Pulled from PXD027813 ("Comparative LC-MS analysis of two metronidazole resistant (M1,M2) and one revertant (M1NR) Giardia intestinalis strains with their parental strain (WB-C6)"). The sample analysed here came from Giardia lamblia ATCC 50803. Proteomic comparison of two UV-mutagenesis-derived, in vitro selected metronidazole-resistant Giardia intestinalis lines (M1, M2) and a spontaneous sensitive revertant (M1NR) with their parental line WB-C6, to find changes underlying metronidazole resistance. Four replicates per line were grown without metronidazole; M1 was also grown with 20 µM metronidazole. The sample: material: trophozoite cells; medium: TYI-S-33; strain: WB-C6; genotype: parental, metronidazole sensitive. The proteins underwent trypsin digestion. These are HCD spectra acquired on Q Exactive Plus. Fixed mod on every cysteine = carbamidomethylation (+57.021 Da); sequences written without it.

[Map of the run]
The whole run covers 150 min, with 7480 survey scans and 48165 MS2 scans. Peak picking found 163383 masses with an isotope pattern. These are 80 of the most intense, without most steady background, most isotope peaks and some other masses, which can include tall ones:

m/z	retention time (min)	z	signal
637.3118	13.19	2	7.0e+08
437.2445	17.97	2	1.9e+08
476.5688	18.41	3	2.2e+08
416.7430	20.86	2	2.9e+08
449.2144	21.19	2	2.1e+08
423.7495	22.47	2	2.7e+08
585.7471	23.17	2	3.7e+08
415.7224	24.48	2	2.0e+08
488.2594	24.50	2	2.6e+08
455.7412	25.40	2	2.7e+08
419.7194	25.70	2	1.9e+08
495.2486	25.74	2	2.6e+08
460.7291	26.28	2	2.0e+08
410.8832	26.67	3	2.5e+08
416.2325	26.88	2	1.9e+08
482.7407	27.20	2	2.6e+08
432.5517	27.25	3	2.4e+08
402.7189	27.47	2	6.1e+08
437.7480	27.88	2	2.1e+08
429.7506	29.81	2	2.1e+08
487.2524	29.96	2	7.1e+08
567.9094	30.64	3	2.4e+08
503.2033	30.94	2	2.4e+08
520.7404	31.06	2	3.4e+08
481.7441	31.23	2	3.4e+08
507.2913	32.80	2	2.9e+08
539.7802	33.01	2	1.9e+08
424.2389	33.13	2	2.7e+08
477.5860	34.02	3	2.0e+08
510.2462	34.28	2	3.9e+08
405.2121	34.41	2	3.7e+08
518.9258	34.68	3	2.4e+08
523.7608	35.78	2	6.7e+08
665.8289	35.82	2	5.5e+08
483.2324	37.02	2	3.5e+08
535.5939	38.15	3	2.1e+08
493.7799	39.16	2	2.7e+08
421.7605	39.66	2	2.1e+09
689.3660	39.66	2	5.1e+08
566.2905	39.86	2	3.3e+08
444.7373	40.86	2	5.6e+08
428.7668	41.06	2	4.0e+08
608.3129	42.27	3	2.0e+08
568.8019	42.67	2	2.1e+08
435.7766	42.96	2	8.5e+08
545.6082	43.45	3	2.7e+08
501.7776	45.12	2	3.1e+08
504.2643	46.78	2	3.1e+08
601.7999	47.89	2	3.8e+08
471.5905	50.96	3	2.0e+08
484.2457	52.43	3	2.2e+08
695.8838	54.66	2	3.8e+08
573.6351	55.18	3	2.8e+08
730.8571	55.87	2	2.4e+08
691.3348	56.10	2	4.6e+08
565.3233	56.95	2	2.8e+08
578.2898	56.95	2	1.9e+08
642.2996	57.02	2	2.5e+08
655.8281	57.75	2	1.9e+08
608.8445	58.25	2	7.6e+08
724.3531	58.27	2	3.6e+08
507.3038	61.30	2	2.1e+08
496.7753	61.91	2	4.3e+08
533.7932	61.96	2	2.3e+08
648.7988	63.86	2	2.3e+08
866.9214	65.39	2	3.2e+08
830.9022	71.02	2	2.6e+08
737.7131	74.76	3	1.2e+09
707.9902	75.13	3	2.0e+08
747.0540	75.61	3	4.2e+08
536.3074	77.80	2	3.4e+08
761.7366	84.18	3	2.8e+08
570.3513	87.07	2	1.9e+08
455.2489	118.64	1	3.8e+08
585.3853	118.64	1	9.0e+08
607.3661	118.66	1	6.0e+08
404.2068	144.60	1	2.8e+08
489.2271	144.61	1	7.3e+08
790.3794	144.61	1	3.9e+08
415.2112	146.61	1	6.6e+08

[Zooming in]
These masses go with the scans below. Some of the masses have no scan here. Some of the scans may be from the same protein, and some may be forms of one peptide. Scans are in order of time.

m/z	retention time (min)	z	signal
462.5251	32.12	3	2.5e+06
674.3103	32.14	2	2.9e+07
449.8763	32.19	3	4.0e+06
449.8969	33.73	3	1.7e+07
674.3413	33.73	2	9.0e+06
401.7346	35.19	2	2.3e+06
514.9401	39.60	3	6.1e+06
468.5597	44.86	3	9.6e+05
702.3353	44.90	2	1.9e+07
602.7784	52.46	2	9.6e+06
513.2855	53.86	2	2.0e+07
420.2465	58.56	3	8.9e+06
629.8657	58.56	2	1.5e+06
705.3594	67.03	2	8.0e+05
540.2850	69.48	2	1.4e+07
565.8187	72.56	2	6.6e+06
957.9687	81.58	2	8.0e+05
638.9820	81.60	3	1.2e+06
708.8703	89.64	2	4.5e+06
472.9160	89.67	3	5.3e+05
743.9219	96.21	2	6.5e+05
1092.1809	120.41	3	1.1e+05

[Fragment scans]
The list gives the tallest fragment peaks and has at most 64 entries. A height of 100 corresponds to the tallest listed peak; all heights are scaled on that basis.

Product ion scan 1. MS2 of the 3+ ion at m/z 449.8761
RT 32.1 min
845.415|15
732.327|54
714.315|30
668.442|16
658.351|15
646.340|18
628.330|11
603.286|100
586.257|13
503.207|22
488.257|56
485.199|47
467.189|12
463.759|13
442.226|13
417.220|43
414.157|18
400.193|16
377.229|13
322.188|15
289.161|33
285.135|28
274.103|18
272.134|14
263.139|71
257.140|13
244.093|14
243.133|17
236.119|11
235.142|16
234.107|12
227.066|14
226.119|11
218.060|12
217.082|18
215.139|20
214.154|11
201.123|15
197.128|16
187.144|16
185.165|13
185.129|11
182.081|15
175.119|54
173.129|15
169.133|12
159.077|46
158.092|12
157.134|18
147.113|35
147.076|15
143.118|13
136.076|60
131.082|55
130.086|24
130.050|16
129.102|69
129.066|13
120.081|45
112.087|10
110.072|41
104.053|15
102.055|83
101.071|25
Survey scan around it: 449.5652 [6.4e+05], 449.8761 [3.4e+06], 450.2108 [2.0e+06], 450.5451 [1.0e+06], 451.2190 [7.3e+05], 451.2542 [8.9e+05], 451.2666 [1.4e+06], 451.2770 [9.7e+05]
Ion assignments:
y5+: 603.286
imm(E): 102.055
y4+: 488.257
a2+: 131.082
y6+: 732.327
y1+: 175.119
b6-H2O+: 485.199
b2+: 159.077
y3+: 417.220
y2+: 289.161
y6-H2O+: 714.315
imm(Q): 101.071
b6+: 503.207
TDG internal: 274.103
b5-H2O+: 414.157
y3-NH3+: 400.193
y7+: 845.415
y2-NH3+: 272.134
DGA internal: 244.093
y5-NH3+: 586.257
y1-NH3+: 158.092
y4-NH3++: 236.119
imm(R-NH3): 112.087
Top candidate: SATDGALEDAQNR
Probability correct: 99%

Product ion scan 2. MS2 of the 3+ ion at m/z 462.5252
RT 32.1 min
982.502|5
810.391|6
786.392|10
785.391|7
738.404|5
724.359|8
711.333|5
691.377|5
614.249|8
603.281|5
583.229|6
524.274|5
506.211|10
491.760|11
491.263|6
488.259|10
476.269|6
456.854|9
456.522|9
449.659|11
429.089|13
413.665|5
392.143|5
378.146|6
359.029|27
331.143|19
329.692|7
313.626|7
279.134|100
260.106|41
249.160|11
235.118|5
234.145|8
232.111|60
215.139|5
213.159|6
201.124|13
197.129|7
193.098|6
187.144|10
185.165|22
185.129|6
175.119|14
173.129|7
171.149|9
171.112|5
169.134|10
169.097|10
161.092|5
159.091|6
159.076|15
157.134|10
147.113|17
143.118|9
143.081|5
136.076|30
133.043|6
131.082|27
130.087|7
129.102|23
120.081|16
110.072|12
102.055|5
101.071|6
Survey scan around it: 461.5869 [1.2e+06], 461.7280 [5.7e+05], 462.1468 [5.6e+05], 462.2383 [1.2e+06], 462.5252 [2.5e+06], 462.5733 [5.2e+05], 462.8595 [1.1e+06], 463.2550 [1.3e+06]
Ion assignments:
a2+: 131.082
b2+: 159.076
y1+: 175.119
y4+: 488.259
y9++: 506.211
prec-NH3+++: 456.854
prec-H2O+++: 456.522
y11++: 614.249
imm(Q): 101.071
y5+: 603.281
Top candidate: SATDGALEDAQNR, carrying a calcium ion in place of two protons (+37.947 Da) at an undetermined site
Probability correct: 40%

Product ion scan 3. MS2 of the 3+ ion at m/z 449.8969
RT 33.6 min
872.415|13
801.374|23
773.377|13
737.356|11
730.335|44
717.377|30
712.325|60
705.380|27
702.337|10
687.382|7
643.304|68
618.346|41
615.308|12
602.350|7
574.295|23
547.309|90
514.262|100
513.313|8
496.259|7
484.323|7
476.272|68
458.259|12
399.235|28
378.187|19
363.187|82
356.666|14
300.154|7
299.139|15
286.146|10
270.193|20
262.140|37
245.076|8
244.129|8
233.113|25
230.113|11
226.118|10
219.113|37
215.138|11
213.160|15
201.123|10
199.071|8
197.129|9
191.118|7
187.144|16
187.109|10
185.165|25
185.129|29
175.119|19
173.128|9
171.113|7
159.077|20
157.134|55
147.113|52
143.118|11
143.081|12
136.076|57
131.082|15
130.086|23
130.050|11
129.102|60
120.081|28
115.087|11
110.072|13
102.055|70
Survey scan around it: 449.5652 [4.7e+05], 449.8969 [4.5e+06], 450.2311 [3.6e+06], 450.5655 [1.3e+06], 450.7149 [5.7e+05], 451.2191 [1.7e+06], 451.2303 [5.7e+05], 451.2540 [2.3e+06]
Ion assignments:
b4+: 514.262
y5+: 547.309
y3+: 363.187
imm(E): 102.055
b5+: 643.304
y4+: 476.272
b6-H2O+: 712.325
y1-H2O+: 129.102
AL-CO internal: 157.134
y1+: 147.113
b6+: 730.335
y6+: 618.346
y2+: 262.140
AL internal: 185.129
b3+: 399.235
y7+: 705.380
y1-NH3+: 130.086
b7+: 801.374
b2+: 270.193
SA internal: 159.077
LT-CO internal: 187.144
SA-CO internal: 131.082
b6-H2O++: 356.666
a7+: 773.377
b8+: 872.415
y4-H2O+: 458.259
a5+: 615.308
AA internal: 143.081
SAA internal: 230.113
LT internal: 215.138
AA-CO internal: 115.087
a6+: 702.337
LT-H2O internal: 197.129
y2-H2O+: 244.129
ED internal: 245.076
b3-H2O++: 191.118
Top candidate: RLEDESAALTDK
Probability correct: 99%

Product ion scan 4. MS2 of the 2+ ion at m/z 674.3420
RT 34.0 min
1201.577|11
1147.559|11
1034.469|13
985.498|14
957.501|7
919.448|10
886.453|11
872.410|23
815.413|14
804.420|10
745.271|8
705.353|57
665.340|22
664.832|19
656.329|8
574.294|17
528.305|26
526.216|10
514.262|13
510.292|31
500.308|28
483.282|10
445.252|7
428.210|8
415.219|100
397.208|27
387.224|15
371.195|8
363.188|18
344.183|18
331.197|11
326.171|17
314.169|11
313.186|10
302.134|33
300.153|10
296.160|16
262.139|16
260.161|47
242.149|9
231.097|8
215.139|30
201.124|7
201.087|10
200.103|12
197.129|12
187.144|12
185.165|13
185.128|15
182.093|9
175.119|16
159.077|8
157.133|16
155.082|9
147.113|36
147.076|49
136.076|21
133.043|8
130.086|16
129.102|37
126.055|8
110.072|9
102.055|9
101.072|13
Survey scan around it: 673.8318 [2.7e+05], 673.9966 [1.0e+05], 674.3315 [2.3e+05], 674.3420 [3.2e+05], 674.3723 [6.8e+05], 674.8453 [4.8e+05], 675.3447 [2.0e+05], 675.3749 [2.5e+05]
Same neutral mass as scan 3, in a different charge state and at about the same time. Recurring here: that scan's b4+, b8+, y1+, y2+ and y3+.
Ion assignments:
y1-H2O+: 129.102
y1+: 147.113
b8+: 872.410
prec-H2O++: 665.340
y3+: 363.188
y2+: 262.139
y1-NH3+: 130.086
b9+: 985.498
b4+: 514.262
b11+: 1201.577
imm(E): 102.055
a9+: 957.501
Top candidate: RLEDESAALTDK
Probability correct: 90%

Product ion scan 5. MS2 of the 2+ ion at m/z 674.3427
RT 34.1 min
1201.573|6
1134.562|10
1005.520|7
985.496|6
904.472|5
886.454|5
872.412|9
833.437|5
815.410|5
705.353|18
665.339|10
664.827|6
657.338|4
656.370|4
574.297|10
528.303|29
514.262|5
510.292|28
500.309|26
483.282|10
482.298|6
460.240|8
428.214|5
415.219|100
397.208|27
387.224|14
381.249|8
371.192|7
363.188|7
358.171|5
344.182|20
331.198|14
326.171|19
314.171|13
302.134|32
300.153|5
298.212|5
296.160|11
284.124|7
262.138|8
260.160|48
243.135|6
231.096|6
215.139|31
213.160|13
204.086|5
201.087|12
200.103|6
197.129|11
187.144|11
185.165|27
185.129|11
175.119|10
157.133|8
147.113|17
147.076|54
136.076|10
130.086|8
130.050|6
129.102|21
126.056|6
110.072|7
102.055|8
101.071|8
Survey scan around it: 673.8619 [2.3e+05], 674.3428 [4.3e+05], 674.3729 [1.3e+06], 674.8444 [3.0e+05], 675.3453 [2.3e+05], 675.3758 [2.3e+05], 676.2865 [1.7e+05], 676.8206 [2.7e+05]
The same precursor as scan 4 and at about the same time. The peaks in common include that scan's b4+, b8+, b9+, b11+, y1+, y2+ and y3+.
Ion assignments:
y1-H2O+: 129.102
y1+: 147.113
prec-H2O++: 665.339
b8+: 872.412
imm(E): 102.055
y2+: 262.138
y1-NH3+: 130.086
y3+: 363.188
b11+: 1201.573
b9+: 985.496
b4+: 514.262
Top candidate: RLEDESAALTDK
Probability correct: 90%

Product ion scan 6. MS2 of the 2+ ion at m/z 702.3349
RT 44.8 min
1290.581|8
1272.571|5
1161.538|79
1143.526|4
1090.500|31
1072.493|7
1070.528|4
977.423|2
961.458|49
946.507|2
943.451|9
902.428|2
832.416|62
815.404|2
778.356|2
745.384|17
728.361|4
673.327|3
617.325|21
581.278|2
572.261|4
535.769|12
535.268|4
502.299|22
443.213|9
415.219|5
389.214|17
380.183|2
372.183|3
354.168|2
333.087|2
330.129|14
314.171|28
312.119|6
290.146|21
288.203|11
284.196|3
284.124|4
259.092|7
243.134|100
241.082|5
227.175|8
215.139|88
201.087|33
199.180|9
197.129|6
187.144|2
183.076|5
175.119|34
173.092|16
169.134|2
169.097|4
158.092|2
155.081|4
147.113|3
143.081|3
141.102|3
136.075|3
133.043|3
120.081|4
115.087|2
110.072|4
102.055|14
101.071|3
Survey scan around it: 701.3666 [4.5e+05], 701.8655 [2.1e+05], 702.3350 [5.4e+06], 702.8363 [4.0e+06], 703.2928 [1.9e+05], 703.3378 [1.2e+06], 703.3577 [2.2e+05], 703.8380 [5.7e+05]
Ion assignments:
b2+: 243.134
a2+: 215.139
y10+: 1161.538
y7+: 832.416
y8+: 961.458
y1+: 175.119
EA internal: 201.087
y9+: 1090.500
b3+: 314.171
y4+: 502.299
y2+: 290.146
y5+: 617.325
y3+: 389.214
y6+: 745.384
EA-CO internal: 173.092
EAE internal: 330.129
imm(E): 102.055
y8-H2O+: 943.451
b4+: 443.213
y11+: 1290.581
EE internal: 259.092
y9-H2O+: 1072.493
EAE-H2O internal: 312.119
a4+: 415.219
EA-H2O internal: 183.076
EE-H2O internal: 241.082
y11-H2O+: 1272.571
b5+: 572.261
y6-NH3+: 728.361
y10-H2O+: 1143.526
imm(Q): 101.071
y1-NH3+: 158.092
y10++: 581.278
Top candidate: LEAEESQDLVDR
Probability correct: 99%

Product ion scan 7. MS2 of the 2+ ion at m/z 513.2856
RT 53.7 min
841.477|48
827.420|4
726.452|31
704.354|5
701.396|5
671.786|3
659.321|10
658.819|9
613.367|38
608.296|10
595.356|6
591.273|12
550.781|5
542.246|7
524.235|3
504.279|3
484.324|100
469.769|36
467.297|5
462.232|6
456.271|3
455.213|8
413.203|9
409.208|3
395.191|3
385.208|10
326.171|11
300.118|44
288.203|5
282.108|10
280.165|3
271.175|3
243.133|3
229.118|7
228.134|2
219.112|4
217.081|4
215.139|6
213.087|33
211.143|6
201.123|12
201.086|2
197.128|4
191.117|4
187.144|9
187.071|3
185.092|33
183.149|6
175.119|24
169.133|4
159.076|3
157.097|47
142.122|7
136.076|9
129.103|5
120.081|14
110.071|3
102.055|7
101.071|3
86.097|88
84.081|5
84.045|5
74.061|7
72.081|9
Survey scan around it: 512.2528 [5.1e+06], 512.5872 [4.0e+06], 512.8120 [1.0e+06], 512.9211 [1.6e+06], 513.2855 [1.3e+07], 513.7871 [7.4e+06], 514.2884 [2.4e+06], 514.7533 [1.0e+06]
Ion assignments:
imm(L/I): 86.097
y8++: 469.769
y1+: 175.119
b2+: 201.123
imm(V): 72.081
imm(Y): 136.076
imm(T): 74.061
y2+: 288.203
prec-H2O++: 504.279
y2-NH3+: 271.175
Top candidate: SITSSYVIR
Probability correct: 30%

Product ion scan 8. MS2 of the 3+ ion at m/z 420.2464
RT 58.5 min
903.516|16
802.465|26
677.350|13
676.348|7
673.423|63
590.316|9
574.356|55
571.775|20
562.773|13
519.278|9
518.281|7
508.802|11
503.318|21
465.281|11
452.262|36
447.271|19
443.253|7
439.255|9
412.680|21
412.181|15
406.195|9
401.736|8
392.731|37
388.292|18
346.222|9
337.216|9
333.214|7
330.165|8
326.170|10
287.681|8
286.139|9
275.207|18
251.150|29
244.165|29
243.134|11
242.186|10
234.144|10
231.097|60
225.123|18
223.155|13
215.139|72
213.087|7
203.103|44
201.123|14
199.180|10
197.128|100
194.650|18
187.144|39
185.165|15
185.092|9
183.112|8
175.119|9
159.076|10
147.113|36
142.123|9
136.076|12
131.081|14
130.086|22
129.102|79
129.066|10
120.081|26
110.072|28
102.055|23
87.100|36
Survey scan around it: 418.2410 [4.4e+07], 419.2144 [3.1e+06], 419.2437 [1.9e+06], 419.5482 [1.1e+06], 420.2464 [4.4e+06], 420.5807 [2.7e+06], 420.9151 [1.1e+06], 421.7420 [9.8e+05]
Ion assignments:
y1-H2O+: 129.102
a2+: 215.139
y6+: 673.423
y5+: 574.356
y7-H2O++: 392.731
y1+: 147.113
y8++: 452.262
y7+: 802.465
a1+: 102.055
y1-NH3+: 130.086
y4+: 503.318
y2+: 275.207
y3+: 388.292
y3++: 194.650
b2-H2O+: 225.123
y8+: 903.516
b2+: 243.134
y9++: 508.802
y6++: 337.216
VAD internal: 286.139
b4-H2O+: 439.255
y5++: 287.681
y7++: 401.736
TEV internal: 330.165
y8-H2O++: 443.253
Top candidate: ELLTEVADLKK
Probability correct: 99%

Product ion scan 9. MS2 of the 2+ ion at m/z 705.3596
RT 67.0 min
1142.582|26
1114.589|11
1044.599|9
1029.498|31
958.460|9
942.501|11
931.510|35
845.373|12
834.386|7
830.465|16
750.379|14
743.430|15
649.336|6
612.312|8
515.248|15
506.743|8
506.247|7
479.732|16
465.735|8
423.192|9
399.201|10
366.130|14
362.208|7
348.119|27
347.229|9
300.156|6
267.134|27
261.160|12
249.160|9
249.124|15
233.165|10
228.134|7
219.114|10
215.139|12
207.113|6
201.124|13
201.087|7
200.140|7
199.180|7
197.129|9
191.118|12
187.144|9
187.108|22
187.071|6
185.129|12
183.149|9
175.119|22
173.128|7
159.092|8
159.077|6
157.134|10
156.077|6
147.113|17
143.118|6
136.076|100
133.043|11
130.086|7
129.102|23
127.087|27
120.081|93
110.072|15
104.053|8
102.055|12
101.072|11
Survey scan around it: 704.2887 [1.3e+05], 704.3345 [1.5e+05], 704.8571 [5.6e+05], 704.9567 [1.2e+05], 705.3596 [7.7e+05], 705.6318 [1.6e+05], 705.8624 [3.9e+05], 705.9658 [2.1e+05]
Ion assignments:
imm(Y): 136.076
y9+: 931.510
b3-H2O+: 348.119
y1-H2O+: 129.102
y1+: 147.113
y8+: 830.465
y7+: 743.430
b3+: 366.130
imm(E): 102.055
y10+: 1044.599
y3+: 347.229
y1-NH3+: 130.086
EAV internal: 300.156
Top candidate: DSYLTSPEAVSLK
Probability correct: 99%

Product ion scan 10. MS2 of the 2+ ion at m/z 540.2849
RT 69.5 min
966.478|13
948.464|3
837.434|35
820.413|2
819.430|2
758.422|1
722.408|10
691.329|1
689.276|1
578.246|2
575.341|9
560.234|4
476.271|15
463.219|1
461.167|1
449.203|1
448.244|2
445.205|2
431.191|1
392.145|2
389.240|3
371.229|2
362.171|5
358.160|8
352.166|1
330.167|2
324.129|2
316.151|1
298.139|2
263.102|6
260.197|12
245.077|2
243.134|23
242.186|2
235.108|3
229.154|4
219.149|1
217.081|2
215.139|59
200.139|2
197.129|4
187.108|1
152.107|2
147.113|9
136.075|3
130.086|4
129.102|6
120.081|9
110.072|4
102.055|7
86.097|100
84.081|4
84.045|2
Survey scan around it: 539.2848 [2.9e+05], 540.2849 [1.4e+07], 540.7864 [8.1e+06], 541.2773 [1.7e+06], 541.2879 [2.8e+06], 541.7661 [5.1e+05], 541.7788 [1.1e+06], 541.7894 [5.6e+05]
Ion assignments:
imm(L/I): 86.097
a2+: 215.139
y7+: 837.434
b2+: 243.134
y4+: 476.271
y8+: 966.478
y2+: 260.197
y6+: 722.408
y1+: 147.113
imm(F): 120.081
y5+: 575.341
b3+: 358.160
imm(E): 102.055
y1-H2O+: 129.102
DF internal: 263.102
DFV internal: 362.171
y1-NH3+: 130.086
imm(K-NH3): 84.081
DF-CO internal: 235.108
y8-H2O+: 948.464
y3+: 389.240
y3-H2O+: 371.229
SE internal: 217.081
a3+: 330.167
EDF internal: 392.145
ED internal: 245.077
imm(E-H2O): 84.045
y2-H2O+: 242.186
y7-NH3+: 820.413
y7-H2O+: 819.430
VSE-H2O internal: 298.139
DFVS internal: 449.203
VSE internal: 316.151
b6+: 691.329
VS internal: 187.108
FVSE internal: 463.219
Top candidate: LEDFVSELK
Probability correct: 99%

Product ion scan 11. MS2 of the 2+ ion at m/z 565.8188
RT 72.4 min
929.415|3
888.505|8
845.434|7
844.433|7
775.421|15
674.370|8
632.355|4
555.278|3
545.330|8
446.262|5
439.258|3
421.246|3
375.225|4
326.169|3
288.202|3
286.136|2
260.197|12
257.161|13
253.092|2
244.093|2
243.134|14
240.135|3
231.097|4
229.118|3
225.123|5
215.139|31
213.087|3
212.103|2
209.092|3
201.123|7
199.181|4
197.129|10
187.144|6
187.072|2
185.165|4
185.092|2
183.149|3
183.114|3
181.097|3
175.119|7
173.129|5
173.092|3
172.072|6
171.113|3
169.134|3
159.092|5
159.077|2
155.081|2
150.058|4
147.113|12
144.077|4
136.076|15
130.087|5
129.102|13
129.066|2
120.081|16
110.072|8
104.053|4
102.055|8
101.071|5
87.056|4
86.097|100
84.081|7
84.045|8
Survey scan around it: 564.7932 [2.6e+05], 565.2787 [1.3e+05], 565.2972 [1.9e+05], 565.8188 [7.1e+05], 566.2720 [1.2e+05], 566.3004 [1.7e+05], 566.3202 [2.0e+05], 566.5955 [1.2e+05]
Compared with scan 8, this peptide measures about 128.09 Da lighter. Recurring here: that scan's b2+ and y1+. Moved by the same mass: that scan's y3+ to 260.197 (y2+ here), y4+ to 375.225 (y3+ here), y5+ to 446.262 (y4+ here), y6+ to 545.330 (y5+ here), y7+ to 674.370 (y6+ here).
Ion assignments:
imm(L/I): 86.097
a2+: 215.139
y7+: 775.421
b2+: 243.134
y1-H2O+: 129.102
y2+: 260.197
y1+: 147.113
a1+: 102.055
y8+: 888.505
imm(E-H2O): 84.045
y5+: 545.330
y6+: 674.370
imm(K-NH3): 84.081
EV-CO internal: 201.123
y4+: 446.262
y1-NH3+: 130.087
b2-H2O+: 225.123
TE internal: 231.097
y3+: 375.225
EV internal: 229.118
TE-H2O internal: 213.087
VA internal: 171.113
b4-H2O+: 439.258
AD-CO internal: 159.077
AD internal: 187.072
Top candidate: ELLTEVADLK
Probability correct: 99%

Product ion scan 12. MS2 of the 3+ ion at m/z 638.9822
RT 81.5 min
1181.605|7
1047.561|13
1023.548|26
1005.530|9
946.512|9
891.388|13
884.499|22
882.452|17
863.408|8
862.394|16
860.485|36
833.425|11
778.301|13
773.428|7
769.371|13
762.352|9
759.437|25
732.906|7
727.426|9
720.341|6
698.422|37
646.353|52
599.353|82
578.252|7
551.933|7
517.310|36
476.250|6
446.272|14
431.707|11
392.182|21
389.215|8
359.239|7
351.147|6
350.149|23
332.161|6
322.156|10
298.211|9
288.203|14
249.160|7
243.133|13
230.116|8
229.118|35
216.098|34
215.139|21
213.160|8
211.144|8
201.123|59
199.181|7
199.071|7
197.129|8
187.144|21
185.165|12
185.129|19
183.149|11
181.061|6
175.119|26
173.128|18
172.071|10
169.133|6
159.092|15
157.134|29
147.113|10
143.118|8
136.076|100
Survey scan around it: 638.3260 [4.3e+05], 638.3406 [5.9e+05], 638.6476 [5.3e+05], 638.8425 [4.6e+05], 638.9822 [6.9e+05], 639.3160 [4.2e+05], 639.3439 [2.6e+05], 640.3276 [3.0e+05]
Ion assignments:
imm(Y): 136.076
y6+: 646.353
y5+: 517.310
y8+: 860.485
b2+: 216.098
y9+: 1023.548
y1+: 175.119
y7+: 759.437
y2+: 288.203
y4+: 446.272
b8+: 891.388
b7+: 778.301
y9-H2O+: 1005.530
ASA internal: 230.116
b2-NH3+: 199.071
y3+: 359.239
Top candidate: SQMSDTQIYTIEASALR isolated at M+1
Probability correct: 99%

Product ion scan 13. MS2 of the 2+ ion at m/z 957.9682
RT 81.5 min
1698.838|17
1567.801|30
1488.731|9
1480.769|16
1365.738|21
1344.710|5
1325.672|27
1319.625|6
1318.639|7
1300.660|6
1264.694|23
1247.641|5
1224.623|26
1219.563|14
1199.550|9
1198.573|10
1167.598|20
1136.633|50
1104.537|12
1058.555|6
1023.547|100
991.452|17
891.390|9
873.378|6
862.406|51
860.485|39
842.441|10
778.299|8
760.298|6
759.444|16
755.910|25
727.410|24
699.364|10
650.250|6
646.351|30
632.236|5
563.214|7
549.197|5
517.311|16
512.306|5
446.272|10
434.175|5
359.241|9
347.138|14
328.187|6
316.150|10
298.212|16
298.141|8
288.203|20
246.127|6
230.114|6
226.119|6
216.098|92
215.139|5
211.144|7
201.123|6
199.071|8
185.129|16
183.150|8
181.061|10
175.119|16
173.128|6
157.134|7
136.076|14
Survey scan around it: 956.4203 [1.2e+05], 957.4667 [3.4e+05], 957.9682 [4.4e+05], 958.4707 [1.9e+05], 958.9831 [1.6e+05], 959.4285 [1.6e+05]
Ion assignments:
y9+: 1023.547
b2+: 216.098
y10+: 1136.633
y8+: 860.485
y6+: 646.351
y14+: 1567.801
y11+: 1264.694
y12+: 1365.738
y2+: 288.203
y15+: 1698.838
y5+: 517.311
y7+: 759.444
AL internal: 185.129
y1+: 175.119
y13+: 1480.769
b3+: 347.138
imm(Y): 136.076
y4+: 446.272
b8+: 891.390
y3+: 359.241
b7+: 778.299
b2-NH3+: 199.071
AL-CO internal: 157.134
b6+: 650.250
b7-H2O+: 760.298
b8-H2O+: 873.378
TQ internal: 230.114
TI internal: 215.139
b5+: 549.197
b6-H2O+: 632.236
b4+: 434.175
Top candidate: SQMSDTQIYTIEASALR isolated at M+1
Probability correct: 99%

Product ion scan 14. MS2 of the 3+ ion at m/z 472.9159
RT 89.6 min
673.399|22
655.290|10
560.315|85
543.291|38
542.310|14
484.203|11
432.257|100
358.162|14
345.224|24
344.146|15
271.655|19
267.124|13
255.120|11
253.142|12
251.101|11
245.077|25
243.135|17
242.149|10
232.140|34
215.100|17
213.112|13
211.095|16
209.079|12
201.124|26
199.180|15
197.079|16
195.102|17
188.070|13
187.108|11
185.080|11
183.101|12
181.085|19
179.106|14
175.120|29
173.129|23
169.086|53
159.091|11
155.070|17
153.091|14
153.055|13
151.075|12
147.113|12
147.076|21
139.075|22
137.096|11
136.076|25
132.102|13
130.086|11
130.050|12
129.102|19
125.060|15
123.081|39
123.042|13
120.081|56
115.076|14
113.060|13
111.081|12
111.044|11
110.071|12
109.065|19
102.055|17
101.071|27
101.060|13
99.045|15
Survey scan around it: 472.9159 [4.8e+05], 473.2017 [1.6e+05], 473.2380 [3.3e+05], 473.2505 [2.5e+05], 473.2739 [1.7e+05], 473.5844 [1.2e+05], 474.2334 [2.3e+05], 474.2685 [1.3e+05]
Ion assignments:
y4+: 432.257
y5+: 560.315
y5-NH3+: 543.291
y2+: 232.140
y1+: 175.120
imm(Q): 101.071
y3+: 345.224
y6+: 673.399
y5-H2O++: 271.655
b2+: 215.100
imm(E): 102.055
b3+: 344.146
y5-H2O+: 542.310
DEL internal: 358.162
a2+: 187.108
b6-H2O+: 655.290
Top candidate: VDELESALQSLGR
Probability correct: 99%

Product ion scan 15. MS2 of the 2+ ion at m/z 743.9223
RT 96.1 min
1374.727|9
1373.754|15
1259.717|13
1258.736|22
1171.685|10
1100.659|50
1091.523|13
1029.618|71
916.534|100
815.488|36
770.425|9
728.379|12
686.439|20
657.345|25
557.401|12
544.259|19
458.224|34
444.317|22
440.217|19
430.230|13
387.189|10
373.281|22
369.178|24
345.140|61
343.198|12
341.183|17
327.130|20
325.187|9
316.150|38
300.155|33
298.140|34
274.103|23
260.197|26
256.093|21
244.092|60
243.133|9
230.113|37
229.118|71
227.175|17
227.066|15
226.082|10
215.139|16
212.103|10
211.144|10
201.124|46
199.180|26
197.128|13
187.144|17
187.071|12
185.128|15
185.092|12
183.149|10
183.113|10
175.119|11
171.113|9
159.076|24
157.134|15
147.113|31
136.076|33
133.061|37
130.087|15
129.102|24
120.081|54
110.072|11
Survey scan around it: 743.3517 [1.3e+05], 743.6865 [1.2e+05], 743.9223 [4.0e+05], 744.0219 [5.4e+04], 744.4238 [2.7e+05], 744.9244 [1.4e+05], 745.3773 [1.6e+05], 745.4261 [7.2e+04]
Ion assignments:
y8+: 916.534
y9+: 1029.618
b2+: 229.118
DSAA internal: 345.140
y10+: 1100.659
a2+: 201.124
b3+: 316.150
SAA internal: 230.113
y7+: 815.488
b5+: 458.224
b3-H2O+: 298.140
y1+: 147.113
y2+: 260.197
IL-CO internal: 199.180
SA internal: 159.076
b4-H2O+: 369.178
y1-H2O+: 129.102
DSA internal: 274.103
y3+: 373.281
y4+: 444.317
DSA-H2O internal: 256.093
y6+: 686.439
b5-H2O+: 440.217
LT-CO internal: 187.144
IL internal: 227.175
LT internal: 215.139
y1-NH3+: 130.087
y13+: 1373.754
AL-CO internal: 157.134
AL internal: 185.128
a5+: 430.230
LT-H2O internal: 197.128
y5+: 557.401
SAAL internal: 343.198
SAA-H2O internal: 212.103
y11+: 1171.685
b4+: 387.189
EL internal: 243.133
Top candidate: IDSAALTEELAILK
Probability correct: 99%

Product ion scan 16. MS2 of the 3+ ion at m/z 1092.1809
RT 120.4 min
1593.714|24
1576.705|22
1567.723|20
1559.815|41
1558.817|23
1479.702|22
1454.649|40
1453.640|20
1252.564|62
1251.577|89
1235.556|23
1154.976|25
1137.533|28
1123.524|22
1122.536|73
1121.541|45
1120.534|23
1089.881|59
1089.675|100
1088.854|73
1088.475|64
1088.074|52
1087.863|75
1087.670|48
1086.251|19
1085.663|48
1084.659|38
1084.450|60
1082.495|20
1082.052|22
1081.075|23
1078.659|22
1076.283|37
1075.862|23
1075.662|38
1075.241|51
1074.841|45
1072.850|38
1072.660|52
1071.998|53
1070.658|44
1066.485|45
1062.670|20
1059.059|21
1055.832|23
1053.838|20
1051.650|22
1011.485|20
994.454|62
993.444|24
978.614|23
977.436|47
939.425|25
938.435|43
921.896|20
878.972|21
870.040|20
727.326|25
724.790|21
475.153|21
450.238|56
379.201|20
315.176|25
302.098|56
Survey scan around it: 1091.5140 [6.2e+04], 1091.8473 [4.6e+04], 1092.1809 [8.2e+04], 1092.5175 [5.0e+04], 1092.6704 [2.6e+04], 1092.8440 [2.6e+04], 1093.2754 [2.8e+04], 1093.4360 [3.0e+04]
Ion assignments:
y11+: 1251.577
b10+: 1122.536
b9+: 994.454
y4+: 450.238
b9-NH3+: 977.436
y9+: 1066.485
y8+: 938.435
b13+ M+1: 1454.649
y10+: 1137.533
b13++: 727.326
y14+: 1593.714
b11-H2O+: 1235.556
y14-NH3+: 1576.705
b18++: 1011.485
b13+: 1453.640
y3+: 379.201
Top candidate: THEAQANEIQMAELLDNLNAQMDEIATMK isolated at M+2
Probability correct: 90%

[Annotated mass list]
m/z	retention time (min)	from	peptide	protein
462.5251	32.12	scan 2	SATDGALEDAQNR with a calcium ion in place of two protons (+37.947 Da); the site is not settled (only a guess)	Axoneme-associated protein GASP-180 (A0A644F9I4), if the peptide is right
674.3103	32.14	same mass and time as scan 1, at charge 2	SATDGALEDAQNR	Axoneme-associated protein GASP-180 (A0A644F9I4)
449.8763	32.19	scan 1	SATDGALEDAQNR	Axoneme-associated protein GASP-180 (A0A644F9I4)
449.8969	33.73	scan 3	RLEDESAALTDK	Axoneme-associated protein GASP-180 (A0A644F9I4)
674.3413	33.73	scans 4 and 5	RLEDESAALTDK	Axoneme-associated protein GASP-180 (A0A644F9I4)
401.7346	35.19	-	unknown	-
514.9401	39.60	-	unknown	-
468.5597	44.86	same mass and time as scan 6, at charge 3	LEAEESQDLVDR	Axoneme-associated protein GASP-180 (A0A644F9I4)
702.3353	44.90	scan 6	LEAEESQDLVDR	Axoneme-associated protein GASP-180 (A0A644F9I4)
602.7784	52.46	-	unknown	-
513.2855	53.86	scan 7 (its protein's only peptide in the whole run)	SITSSYVIR (only a guess)	Uncharacterized protein (D3KHD7), if the peptide is right (rests on one peptide)
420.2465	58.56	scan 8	ELLTEVADLKK	Axoneme-associated protein GASP-180 (A0A644F9I4)
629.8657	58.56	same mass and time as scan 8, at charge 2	ELLTEVADLKK	Axoneme-associated protein GASP-180 (A0A644F9I4)
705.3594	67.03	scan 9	DSYLTSPEAVSLK	Axoneme-associated protein GASP-180 (A0A644F9I4)
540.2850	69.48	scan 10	LEDFVSELK	Axoneme-associated protein GASP-180 (A0A644F9I4)
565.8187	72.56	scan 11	ELLTEVADLK	Axoneme-associated protein GASP-180 (A0A644F9I4)
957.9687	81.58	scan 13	SQMSDTQIYTIEASALR isolated at M+1	Axoneme-associated protein GASP-180 (A0A644F9I4)
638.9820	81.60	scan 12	SQMSDTQIYTIEASALR isolated at M+1	Axoneme-associated protein GASP-180 (A0A644F9I4)
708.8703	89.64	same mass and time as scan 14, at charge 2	VDELESALQSLGR	Axoneme-associated protein GASP-180 (A0A644F9I4)
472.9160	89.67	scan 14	VDELESALQSLGR	Axoneme-associated protein GASP-180 (A0A644F9I4)
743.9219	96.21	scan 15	IDSAALTEELAILK	Axoneme-associated protein GASP-180 (A0A644F9I4)
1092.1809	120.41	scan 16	THEAQANEIQMAELLDNLNAQMDEIATMK isolated at M+2	Axoneme-associated protein GASP-180 (A0A644F9I4)

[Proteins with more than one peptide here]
- Scans 1, 3, 4, 5, 6, 8, 9, 10, 11, 12, 13, 14, 15 and 16: 11 peptides of Axoneme-associated protein GASP-180 (GL50803_0013475, A0A644F9I4). These scans cover residues 1516-1528, 1552-1564, 1567-1578, 1855-1895, 1905-1915, 1934-1959, 7791-7804 and 7997-8009 of its 8035 residues. Scan 2 may belong here too.